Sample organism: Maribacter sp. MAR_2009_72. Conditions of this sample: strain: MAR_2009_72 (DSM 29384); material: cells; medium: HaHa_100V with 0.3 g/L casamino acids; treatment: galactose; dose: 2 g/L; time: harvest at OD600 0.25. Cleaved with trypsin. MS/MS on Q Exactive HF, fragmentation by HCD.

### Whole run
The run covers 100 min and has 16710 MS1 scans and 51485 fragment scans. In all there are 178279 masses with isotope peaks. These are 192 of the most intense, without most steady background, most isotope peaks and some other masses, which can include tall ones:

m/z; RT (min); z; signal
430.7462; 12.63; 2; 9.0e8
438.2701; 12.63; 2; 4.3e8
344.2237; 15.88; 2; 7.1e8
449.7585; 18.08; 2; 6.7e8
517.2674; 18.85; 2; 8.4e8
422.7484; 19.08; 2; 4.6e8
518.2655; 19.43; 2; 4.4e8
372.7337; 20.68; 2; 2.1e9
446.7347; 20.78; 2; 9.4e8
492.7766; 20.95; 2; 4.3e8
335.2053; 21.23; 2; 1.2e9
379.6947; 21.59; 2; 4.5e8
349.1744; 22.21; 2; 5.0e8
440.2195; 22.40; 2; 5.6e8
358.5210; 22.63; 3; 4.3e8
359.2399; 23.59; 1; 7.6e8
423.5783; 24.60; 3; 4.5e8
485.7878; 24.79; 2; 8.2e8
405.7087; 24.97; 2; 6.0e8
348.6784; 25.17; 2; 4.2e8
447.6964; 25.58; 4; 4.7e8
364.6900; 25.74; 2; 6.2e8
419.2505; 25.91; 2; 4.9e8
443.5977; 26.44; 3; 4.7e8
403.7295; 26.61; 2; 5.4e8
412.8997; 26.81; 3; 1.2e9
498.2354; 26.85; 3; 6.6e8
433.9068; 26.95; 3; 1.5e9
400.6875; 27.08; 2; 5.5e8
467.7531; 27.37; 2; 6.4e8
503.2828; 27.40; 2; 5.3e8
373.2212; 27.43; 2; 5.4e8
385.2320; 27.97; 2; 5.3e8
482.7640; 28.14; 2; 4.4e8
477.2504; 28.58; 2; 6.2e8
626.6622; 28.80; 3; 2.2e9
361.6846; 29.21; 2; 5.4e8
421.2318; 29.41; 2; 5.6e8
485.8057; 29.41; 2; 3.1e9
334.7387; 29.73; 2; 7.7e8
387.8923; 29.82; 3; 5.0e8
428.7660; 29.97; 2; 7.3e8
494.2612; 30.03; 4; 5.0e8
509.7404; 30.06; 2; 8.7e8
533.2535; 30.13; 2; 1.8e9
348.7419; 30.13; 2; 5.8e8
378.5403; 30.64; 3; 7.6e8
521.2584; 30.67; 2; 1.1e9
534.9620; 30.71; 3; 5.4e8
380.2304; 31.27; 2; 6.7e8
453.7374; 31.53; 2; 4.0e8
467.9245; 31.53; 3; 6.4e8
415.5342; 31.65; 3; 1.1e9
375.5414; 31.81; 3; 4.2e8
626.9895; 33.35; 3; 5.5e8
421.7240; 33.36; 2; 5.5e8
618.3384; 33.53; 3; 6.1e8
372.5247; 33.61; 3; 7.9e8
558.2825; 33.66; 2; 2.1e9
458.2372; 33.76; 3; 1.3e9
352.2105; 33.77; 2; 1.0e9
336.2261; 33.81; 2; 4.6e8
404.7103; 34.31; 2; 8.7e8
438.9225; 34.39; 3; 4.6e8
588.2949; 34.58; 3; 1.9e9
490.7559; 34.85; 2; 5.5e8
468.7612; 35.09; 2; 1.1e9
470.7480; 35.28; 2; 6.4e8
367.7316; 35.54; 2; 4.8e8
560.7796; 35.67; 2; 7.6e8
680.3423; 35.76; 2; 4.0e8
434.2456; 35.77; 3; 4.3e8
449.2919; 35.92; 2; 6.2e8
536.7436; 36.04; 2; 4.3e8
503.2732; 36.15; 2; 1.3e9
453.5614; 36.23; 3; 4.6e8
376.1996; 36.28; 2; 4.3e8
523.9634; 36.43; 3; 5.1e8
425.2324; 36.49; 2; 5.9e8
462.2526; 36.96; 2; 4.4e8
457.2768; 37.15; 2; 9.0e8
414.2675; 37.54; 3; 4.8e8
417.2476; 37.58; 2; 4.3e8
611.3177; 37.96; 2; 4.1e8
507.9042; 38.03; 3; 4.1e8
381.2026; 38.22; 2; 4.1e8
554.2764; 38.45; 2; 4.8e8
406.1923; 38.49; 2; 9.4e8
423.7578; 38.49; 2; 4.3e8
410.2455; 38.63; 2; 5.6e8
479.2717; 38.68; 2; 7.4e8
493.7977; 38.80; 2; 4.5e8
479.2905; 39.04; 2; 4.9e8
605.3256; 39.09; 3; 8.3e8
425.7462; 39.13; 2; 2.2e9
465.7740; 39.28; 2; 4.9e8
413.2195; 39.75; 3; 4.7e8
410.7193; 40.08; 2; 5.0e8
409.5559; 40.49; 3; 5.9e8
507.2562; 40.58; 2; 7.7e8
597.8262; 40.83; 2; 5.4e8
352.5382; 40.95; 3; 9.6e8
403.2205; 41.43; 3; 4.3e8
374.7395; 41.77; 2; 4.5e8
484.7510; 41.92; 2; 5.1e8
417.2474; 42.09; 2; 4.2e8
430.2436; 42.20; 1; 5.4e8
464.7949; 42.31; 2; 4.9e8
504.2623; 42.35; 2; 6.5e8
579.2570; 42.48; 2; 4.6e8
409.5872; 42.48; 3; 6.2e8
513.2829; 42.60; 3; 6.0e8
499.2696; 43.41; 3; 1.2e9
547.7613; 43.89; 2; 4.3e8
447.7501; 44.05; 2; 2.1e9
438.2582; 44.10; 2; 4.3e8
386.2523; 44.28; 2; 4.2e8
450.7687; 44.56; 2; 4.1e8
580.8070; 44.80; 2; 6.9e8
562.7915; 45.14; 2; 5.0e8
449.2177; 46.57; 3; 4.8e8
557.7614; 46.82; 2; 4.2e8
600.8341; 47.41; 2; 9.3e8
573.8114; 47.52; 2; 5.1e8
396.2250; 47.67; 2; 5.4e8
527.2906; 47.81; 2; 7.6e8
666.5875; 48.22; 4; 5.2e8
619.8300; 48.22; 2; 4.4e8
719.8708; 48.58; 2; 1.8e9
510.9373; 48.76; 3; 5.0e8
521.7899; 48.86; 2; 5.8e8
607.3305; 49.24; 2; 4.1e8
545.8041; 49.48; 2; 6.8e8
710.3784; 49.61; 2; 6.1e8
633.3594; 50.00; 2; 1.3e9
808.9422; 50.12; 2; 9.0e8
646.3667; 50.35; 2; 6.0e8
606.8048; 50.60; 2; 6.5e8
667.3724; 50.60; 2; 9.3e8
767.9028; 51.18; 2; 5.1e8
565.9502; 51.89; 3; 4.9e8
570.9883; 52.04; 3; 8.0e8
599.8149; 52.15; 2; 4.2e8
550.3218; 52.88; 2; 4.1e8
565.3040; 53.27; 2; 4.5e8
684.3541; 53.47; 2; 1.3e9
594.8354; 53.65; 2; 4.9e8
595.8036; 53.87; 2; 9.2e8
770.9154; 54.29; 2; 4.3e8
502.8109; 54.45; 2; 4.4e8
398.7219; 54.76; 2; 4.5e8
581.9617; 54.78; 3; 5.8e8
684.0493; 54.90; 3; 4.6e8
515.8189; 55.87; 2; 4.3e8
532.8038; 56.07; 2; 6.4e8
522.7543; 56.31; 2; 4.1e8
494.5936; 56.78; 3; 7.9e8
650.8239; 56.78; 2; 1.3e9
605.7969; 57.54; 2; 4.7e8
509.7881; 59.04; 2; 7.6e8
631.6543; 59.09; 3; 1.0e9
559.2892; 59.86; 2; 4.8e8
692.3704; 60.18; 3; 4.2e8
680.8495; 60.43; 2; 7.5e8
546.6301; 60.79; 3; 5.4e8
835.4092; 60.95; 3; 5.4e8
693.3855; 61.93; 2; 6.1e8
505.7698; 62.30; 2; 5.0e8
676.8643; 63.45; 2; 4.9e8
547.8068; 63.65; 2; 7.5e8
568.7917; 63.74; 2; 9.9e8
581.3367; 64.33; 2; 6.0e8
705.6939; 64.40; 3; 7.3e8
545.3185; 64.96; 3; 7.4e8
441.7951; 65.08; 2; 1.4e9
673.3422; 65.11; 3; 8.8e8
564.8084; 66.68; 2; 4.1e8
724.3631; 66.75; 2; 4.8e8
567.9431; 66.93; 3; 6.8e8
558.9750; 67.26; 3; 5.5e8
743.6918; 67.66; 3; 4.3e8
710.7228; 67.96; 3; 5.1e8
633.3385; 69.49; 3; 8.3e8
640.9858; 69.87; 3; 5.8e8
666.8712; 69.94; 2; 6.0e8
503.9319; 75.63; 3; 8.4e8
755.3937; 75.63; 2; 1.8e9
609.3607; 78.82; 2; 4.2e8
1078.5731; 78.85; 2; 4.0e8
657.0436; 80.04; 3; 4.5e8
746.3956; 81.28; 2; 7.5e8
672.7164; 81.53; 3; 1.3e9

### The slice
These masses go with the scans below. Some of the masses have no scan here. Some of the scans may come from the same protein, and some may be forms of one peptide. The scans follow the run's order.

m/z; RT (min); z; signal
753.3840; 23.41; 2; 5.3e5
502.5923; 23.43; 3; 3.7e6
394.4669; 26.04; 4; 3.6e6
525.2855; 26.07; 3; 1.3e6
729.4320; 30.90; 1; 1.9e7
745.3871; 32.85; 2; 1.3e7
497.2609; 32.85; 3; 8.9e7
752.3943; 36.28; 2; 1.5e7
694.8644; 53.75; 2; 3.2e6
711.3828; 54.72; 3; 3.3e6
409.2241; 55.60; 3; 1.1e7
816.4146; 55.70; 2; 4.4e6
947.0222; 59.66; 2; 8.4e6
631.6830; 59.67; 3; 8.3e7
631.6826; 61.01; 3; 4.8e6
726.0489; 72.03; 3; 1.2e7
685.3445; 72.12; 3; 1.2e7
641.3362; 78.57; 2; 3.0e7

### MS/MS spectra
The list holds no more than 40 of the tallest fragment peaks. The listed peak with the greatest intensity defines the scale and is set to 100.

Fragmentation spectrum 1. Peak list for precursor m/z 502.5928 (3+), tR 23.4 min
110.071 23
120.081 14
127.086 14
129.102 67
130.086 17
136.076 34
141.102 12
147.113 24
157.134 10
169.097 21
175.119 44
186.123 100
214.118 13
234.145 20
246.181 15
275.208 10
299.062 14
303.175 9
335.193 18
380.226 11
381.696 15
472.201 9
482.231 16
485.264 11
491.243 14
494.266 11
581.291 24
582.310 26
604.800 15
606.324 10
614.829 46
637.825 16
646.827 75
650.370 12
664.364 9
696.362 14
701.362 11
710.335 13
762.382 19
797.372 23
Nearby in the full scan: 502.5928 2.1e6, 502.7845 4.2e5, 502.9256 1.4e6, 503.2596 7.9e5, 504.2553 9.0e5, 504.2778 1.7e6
Best candidate: NVERPISEVM(+15.99)TSK - secure
Fragment matches: 129.102: y1-18 | 130.086: y1-17 | 147.113: y1 | 186.123: a2 | 214.118: b2 | 234.145: y2 | 335.193: y3 | 482.231: y4 | 581.291: y5 | 582.310: y10^2 | 614.829: y11-64^2 | 637.825: y11-18^2 | 646.827: y11^2 | 664.364: y12-64^2 | 696.362: y12^2 | 710.335: y6 | 797.372: y7

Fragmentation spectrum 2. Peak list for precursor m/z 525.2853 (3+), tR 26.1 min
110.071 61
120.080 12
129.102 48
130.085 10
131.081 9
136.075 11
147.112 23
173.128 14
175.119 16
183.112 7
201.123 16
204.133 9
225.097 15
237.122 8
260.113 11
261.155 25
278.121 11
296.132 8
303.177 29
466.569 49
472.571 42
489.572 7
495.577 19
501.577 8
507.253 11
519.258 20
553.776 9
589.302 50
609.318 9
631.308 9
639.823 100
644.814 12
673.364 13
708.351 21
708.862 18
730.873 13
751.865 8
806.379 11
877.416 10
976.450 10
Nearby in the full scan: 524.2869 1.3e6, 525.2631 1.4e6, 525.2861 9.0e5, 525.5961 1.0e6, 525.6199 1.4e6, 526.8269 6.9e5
Best candidate: LDKLNLADKEGTEK - probable
Fragment matches: 129.102: y1-18 | 130.085: y1-17 | 147.112: y1 | 201.123: a2 | 609.318: y11^2 | 673.364: y12^2 | 730.873: y13^2 | 806.379: y7 | 877.416: y8

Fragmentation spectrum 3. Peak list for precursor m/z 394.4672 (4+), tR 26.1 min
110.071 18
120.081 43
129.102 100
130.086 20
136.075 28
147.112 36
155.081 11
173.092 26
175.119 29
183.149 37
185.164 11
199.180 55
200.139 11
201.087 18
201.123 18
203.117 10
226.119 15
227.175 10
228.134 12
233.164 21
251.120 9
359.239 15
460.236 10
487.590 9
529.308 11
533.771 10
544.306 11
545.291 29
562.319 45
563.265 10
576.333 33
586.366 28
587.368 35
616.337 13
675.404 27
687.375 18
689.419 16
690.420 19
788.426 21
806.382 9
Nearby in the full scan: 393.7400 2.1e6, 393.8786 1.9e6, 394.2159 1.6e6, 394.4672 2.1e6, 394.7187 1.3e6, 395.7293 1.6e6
Best candidate: LDKLNLADKEGTEK at M+1 - favoured
Fragment matches: 129.102: y1-18 | 130.086: y1-17 | 147.112: y1 | 201.123: a2 | 487.590: y13^3 | 563.265: y5 | 806.382: y7

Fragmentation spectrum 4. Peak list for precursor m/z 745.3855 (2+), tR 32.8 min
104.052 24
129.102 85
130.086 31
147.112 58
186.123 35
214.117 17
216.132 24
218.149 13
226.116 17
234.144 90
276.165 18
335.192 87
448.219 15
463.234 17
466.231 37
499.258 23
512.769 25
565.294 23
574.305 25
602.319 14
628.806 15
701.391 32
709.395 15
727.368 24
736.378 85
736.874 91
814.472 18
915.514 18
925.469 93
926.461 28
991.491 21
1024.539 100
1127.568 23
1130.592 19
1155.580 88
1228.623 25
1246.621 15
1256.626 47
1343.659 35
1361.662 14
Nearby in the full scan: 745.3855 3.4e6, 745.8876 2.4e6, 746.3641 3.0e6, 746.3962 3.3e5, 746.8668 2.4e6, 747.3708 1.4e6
Against scan 1, the neutral mass is about 16.00 Da lighter. The peaks in common include that scan's b2, y1, y2 and y3. Moved by the same mass, divided by the ion's charge: that scan's y4 to 466.231, y5 to 565.294, y10^2 to 574.305.
Best candidate: NVERPISEVMTSK - secure
Fragment matches: 104.052: immonium M | 129.102: y1-18 | 130.086: y1-17 | 147.112: y1 | 186.123: a2 | 214.117: b2 | 216.132: y2-18 | 234.144: y2 | 335.192: y3 | 448.219: y4-18 | 463.234: b8^2 | 466.231: y4 | 499.258: b4 | 512.769: b9^2 | 565.294: y5 | 574.305: y10^2 | 709.395: b6 | 736.378: prec-18^2 | 736.874: prec-17^2 | 925.469: b8 | 1024.539: b9 | 1130.592: y10-17 | 1155.580: b10 | 1228.623: a11 | 1256.626: b11 | 1343.659: b12

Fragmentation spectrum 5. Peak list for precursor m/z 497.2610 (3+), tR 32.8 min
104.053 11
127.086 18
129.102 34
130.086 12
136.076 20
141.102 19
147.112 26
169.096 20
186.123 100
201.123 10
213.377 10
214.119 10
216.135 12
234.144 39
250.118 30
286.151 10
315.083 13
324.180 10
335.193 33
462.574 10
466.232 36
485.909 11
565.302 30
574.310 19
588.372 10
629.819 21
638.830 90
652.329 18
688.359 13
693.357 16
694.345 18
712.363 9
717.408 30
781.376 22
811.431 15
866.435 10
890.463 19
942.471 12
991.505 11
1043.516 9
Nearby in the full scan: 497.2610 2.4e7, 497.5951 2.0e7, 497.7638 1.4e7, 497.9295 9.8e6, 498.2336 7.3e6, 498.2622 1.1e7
The same neutral mass as scan 4, in a different charge state and at about the same time. Shared peaks include scan 4's b2, y1, y2, y3, y4, y5 and y10^2.
Best candidate: NVERPISEVMTSK - secure
Fragment matches: 104.053: immonium M | 129.102: y1-18 | 130.086: y1-17 | 147.112: y1 | 186.123: a2 | 201.123: int IS | 214.119: b2 | 216.135: y2-18 | 234.144: y2 | 286.151: int ER | 335.193: y3 | 466.232: y4 | 565.302: y5 | 574.310: y10^2 | 629.819: y11-18^2 | 638.830: y11^2 | 688.359: y12^2 | 694.345: y6 | 781.376: y7 | 991.505: y9

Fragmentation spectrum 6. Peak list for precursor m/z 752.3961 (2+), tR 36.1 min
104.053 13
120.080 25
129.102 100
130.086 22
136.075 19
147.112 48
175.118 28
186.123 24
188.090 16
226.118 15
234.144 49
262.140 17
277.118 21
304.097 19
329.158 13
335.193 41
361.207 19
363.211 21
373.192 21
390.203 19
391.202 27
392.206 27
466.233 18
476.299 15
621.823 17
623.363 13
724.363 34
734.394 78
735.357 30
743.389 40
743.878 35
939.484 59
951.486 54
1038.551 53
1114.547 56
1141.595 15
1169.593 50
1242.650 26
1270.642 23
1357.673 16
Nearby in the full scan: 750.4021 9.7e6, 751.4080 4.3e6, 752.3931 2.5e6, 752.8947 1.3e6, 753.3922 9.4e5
Best candidate: NVE(+14.02)RPISEVMTSK - outside chance; alternatively NVERPISE(+14.02)VMTSK - outside chance
Same sequence; the site is what is uncertain.
Fragment matches (best match): 104.053: immonium M | 129.102: y1-18 | 130.086: y1-17 | 147.112: y1 | 186.123: a2 | 234.144: y2 | 335.193: y3 | 466.233: y4 | 743.389: prec-18^2 | 743.878: prec-17^2 | 939.484: b8 | 1038.551: b9 | 1141.595: a10 | 1169.593: b10 | 1242.650: a11 | 1270.642: b11 | 1357.673: b12

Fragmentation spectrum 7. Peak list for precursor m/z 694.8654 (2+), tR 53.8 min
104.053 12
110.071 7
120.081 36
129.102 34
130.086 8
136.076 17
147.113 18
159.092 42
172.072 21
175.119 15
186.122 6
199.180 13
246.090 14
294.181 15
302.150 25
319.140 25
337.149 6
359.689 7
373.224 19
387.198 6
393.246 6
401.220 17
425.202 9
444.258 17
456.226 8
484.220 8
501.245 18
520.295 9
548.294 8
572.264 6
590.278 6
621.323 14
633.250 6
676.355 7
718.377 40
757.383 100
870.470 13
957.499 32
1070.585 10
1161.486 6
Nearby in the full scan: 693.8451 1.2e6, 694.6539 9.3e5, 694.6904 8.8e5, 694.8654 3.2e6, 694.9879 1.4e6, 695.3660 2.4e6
Best candidate: GNFLSIPTDTPAR - secure
Fragment matches: 120.081: immonium F | 172.072: b2 | 175.119: y1 | 319.140: b3 | 444.258: y4 | 501.245: b5-18 | 757.383: y7 | 870.470: y8 | 957.499: y9 | 1070.585: y10

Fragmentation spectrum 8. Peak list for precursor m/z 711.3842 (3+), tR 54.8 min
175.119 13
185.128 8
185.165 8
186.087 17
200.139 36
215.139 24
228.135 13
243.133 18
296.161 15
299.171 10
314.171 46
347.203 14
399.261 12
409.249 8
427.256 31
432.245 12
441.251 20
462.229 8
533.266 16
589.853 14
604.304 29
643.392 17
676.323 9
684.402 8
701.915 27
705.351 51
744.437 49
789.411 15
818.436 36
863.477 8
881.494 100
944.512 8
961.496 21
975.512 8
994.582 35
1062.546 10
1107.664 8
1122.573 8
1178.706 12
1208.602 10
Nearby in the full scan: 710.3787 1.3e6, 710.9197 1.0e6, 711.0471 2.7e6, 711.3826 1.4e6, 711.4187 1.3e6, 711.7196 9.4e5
Best candidate: NIPMKESLELSVLNTEGAGK at M+2 - uncertain
Fragment matches: 200.139: a2 | 228.135: b2 | 676.323: y7 | 789.411: y8 | 975.512: y10

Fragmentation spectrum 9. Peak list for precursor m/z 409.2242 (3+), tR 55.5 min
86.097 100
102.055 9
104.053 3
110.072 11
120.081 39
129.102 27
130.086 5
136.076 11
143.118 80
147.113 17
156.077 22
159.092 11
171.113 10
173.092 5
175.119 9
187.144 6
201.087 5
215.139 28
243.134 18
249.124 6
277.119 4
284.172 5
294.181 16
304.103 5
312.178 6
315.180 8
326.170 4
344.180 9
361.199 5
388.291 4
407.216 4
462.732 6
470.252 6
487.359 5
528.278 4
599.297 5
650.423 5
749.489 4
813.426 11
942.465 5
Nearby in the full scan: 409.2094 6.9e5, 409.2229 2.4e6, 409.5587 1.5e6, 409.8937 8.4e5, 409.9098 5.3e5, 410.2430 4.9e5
Best candidate: GIIETLEWKH - secure
Fragment matches: 86.097: immonium L/I | 102.055: immonium E | 110.072: immonium H | 143.118: a2 | 156.077: y1 | 159.092: immonium W | 171.113: b2 | 187.144: int TL-28 | 215.139: int TL | 243.134: int IE | 284.172: y2 | 315.180: int WK | 326.170: int IET-18 | 344.180: int IET | 407.216: y6^2 | 462.732: y7-18^2 | 470.252: y3 | 528.278: y8^2 | 599.297: y4 | 813.426: y6 | 942.465: y7

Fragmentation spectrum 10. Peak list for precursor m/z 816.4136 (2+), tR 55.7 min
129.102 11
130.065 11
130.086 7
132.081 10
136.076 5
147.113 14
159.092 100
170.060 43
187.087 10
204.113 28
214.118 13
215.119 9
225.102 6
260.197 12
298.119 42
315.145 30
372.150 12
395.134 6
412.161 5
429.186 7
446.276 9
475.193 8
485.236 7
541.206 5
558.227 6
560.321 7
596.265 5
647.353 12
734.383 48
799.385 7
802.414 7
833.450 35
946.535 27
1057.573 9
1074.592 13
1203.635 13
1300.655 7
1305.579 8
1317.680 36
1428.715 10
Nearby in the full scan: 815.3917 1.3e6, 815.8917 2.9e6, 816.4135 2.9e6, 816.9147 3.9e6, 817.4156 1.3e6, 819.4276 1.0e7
Best candidate: WQNEQLVSSNWIK - secure
Fragment matches: 129.102: y1-18 | 130.086: y1-17 | 147.113: y1 | 159.092: immonium W | 260.197: y2 | 298.119: b2-17 | 315.145: b2 | 372.150: int QNE | 412.161: b3-17 | 429.186: b3 | 446.276: y3 | 475.193: int SSNW | 485.236: int NEQL | 541.206: b4-17 | 558.227: b4 | 560.321: y4 | 647.353: y5 | 734.383: y6 | 833.450: y7 | 946.535: y8 | 1057.573: y9-17 | 1074.592: y9 | 1203.635: y10 | 1300.655: y11-17 | 1317.680: y11 | 1428.715: y12-17

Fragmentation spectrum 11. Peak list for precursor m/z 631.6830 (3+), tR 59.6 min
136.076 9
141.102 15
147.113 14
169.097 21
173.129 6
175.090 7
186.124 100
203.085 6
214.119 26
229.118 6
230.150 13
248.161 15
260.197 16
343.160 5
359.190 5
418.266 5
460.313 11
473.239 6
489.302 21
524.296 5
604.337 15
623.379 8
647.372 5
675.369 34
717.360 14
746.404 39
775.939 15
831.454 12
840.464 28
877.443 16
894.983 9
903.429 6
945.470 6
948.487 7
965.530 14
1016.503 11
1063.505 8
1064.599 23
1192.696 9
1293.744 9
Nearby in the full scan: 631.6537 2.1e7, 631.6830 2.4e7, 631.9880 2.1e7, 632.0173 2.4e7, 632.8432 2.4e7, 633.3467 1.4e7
Best candidate: NVEGSITKVDNLYSILK - secure
Fragment matches: 136.076: immonium Y | 147.113: y1 | 186.124: a2 | 214.119: b2 | 229.118: int VE | 230.150: int TK | 260.197: y2 | 343.160: b3 | 359.190: int GSIT | 460.313: y4 | 524.296: y9-17^2 | 623.379: y5 | 647.372: y11^2 | 717.360: b13^2 | 775.939: y14^2 | 831.454: y15-18^2 | 840.464: y15^2 | 965.530: y8 | 1064.599: y9 | 1192.696: y10 | 1293.744: y11

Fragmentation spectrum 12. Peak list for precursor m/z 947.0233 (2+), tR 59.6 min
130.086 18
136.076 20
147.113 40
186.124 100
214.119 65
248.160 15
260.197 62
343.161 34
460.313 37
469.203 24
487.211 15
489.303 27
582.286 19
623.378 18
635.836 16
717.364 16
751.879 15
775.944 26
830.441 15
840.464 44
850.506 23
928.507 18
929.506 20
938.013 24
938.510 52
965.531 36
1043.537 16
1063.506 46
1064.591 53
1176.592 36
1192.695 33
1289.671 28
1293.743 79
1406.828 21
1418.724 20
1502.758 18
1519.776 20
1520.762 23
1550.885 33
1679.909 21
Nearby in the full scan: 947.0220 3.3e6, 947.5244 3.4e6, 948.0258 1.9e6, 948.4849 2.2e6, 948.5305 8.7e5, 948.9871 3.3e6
Same neutral mass as scan 11, at another charge and at about the same time. The peaks in common include that scan's y4, y5, y8, y9, y10, y11, y14^2 and y15^2.
Best candidate: NVEGSITKVDNLYSILK - secure
Fragment matches: 130.086: y1-17 | 136.076: immonium Y | 147.113: y1 | 186.124: a2 | 214.119: b2 | 260.197: y2 | 343.161: b3 | 460.313: y4 | 469.203: b5-18 | 487.211: b5 | 582.286: b6-18 | 623.378: y5 | 635.836: b12^2 | 717.364: b13^2 | 751.879: b14-18^2 | 775.944: y14^2 | 840.464: y15^2 | 850.506: y7 | 928.507: b9 | 929.506: b9 13C | 938.013: prec-18^2 | 938.510: prec-17^2 | 965.531: y8 | 1043.537: b10 | 1064.591: y9 | 1192.695: y10 | 1293.743: y11 | 1406.828: y12 | 1502.758: b14-18 | 1520.762: b14 | 1550.885: y14 | 1679.909: y15

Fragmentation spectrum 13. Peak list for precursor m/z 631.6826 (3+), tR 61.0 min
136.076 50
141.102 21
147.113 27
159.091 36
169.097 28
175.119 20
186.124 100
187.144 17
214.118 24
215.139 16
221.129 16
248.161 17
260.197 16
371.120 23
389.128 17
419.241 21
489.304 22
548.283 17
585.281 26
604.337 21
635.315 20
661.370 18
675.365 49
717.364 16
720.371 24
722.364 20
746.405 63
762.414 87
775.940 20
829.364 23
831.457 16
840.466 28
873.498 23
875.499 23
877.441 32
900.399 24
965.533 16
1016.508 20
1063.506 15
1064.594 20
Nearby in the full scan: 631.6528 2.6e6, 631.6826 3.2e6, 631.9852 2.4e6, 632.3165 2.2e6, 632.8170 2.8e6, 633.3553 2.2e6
Same precursor as scan 11. Shared peaks include that scan's b2, b13^2, y1, y2, y8, y9, y14^2 and y15^2.
Best candidate: NVEGSITKVDNLYSILK - secure
Fragment matches: 136.076: immonium Y | 147.113: y1 | 186.124: a2 | 187.144: y3^2 | 214.118: b2 | 260.197: y2 | 717.364: b13^2 | 775.940: y14^2 | 831.457: y15-18^2 | 840.466: y15^2 | 965.533: y8 | 1064.594: y9

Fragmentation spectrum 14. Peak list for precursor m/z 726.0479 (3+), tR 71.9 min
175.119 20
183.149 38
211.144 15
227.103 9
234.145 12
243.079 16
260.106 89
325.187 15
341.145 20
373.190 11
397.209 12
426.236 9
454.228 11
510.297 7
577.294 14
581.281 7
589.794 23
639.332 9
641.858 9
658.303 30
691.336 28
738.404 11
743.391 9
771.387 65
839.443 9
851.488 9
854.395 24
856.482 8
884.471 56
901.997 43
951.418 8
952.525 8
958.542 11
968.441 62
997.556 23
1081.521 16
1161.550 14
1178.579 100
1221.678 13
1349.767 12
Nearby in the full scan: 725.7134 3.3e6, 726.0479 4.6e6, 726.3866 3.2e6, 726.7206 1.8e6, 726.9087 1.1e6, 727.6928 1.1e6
Best candidate: DKDDALILLPINYNSTVDR at M+1 - secure
Fragment matches: 175.119: y1 | 183.149: int LP-28 | 211.144: int LP | 227.103: b2-17 | 325.187: int PIN | 341.145: b3-18 | 577.294: y5 | 581.281: y10-17^2 | 589.794: y10^2 | 658.303: b6 | 691.336: y6 | 743.391: a7 | 771.387: b7 | 854.395: y7 | 856.482: a8 | 884.471: b8 | 951.418: y8-17 | 968.441: y8 | 997.556: b9 | 1081.521: y9 | 1161.550: y10-17 | 1178.579: y10

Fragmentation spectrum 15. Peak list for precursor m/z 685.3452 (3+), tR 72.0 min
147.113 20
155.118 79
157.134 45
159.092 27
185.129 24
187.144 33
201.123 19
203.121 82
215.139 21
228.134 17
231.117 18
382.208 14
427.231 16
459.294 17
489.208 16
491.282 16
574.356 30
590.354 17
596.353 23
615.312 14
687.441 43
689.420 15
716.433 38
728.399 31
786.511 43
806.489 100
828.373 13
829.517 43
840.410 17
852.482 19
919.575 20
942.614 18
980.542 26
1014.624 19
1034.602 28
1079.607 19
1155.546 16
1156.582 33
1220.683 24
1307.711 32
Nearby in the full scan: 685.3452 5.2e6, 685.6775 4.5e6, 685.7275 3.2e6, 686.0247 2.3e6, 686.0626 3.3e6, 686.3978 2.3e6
Best candidate: VMGTDGWSWDIPLHLQAK - secure
Fragment matches: 147.113: y1 | 159.092: immonium W | 201.123: y2-17 | 203.121: a2 | 231.117: b2 | 459.294: y4 | 596.353: y5 | 806.489: y7 | 919.575: y8 | 1034.602: y9 | 1220.683: y10 | 1307.711: y11

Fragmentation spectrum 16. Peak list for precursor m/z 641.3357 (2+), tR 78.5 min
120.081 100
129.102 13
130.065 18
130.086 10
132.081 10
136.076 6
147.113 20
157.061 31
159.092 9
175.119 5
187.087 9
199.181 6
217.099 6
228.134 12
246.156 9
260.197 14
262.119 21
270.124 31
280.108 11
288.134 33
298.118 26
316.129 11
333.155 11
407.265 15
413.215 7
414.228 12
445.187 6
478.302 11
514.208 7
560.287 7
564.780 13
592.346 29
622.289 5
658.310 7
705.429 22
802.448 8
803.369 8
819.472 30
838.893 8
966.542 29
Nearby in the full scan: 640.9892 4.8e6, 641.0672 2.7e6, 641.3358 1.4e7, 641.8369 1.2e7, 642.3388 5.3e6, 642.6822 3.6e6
Best candidate: EWFNINAFLK - secure
Fragment matches: 120.081: immonium F | 129.102: y1-18 | 130.086: y1-17 | 147.113: y1 | 159.092: immonium W | 228.134: int NI | 260.197: y2 | 262.119: int FN | 288.134: a2 | 298.118: b2-18 | 316.129: b2 | 333.155: int NAF | 407.265: y3 | 413.215: int NINA | 445.187: b3-18 | 478.302: y4 | 592.346: y5 | 705.429: y6 | 802.448: y7-17 | 819.472: y7 | 966.542: y8

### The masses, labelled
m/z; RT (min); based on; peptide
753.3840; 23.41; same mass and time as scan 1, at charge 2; NVERPISEVM(+15.99)TSK
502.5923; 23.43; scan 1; NVERPISEVM(+15.99)TSK
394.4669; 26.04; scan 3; LDKLNLADKEGTEK at M+1 (uncertain)
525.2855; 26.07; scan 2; LDKLNLADKEGTEK
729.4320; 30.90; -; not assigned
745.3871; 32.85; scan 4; NVERPISEVMTSK
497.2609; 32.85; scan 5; NVERPISEVMTSK
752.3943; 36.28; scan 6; NVE(+14.02)RPISEVMTSK (only a guess)
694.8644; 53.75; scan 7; GNFLSIPTDTPAR
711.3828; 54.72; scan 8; NIPMKESLELSVLNTEGAGK at M+2 (uncertain)
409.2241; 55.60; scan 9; GIIETLEWKH
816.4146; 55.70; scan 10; WQNEQLVSSNWIK
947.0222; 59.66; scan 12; NVEGSITKVDNLYSILK
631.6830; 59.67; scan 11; NVEGSITKVDNLYSILK
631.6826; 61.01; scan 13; NVEGSITKVDNLYSILK
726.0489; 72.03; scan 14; DKDDALILLPINYNSTVDR at M+1
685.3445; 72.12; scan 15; VMGTDGWSWDIPLHLQAK
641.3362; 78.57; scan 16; EWFNINAFLK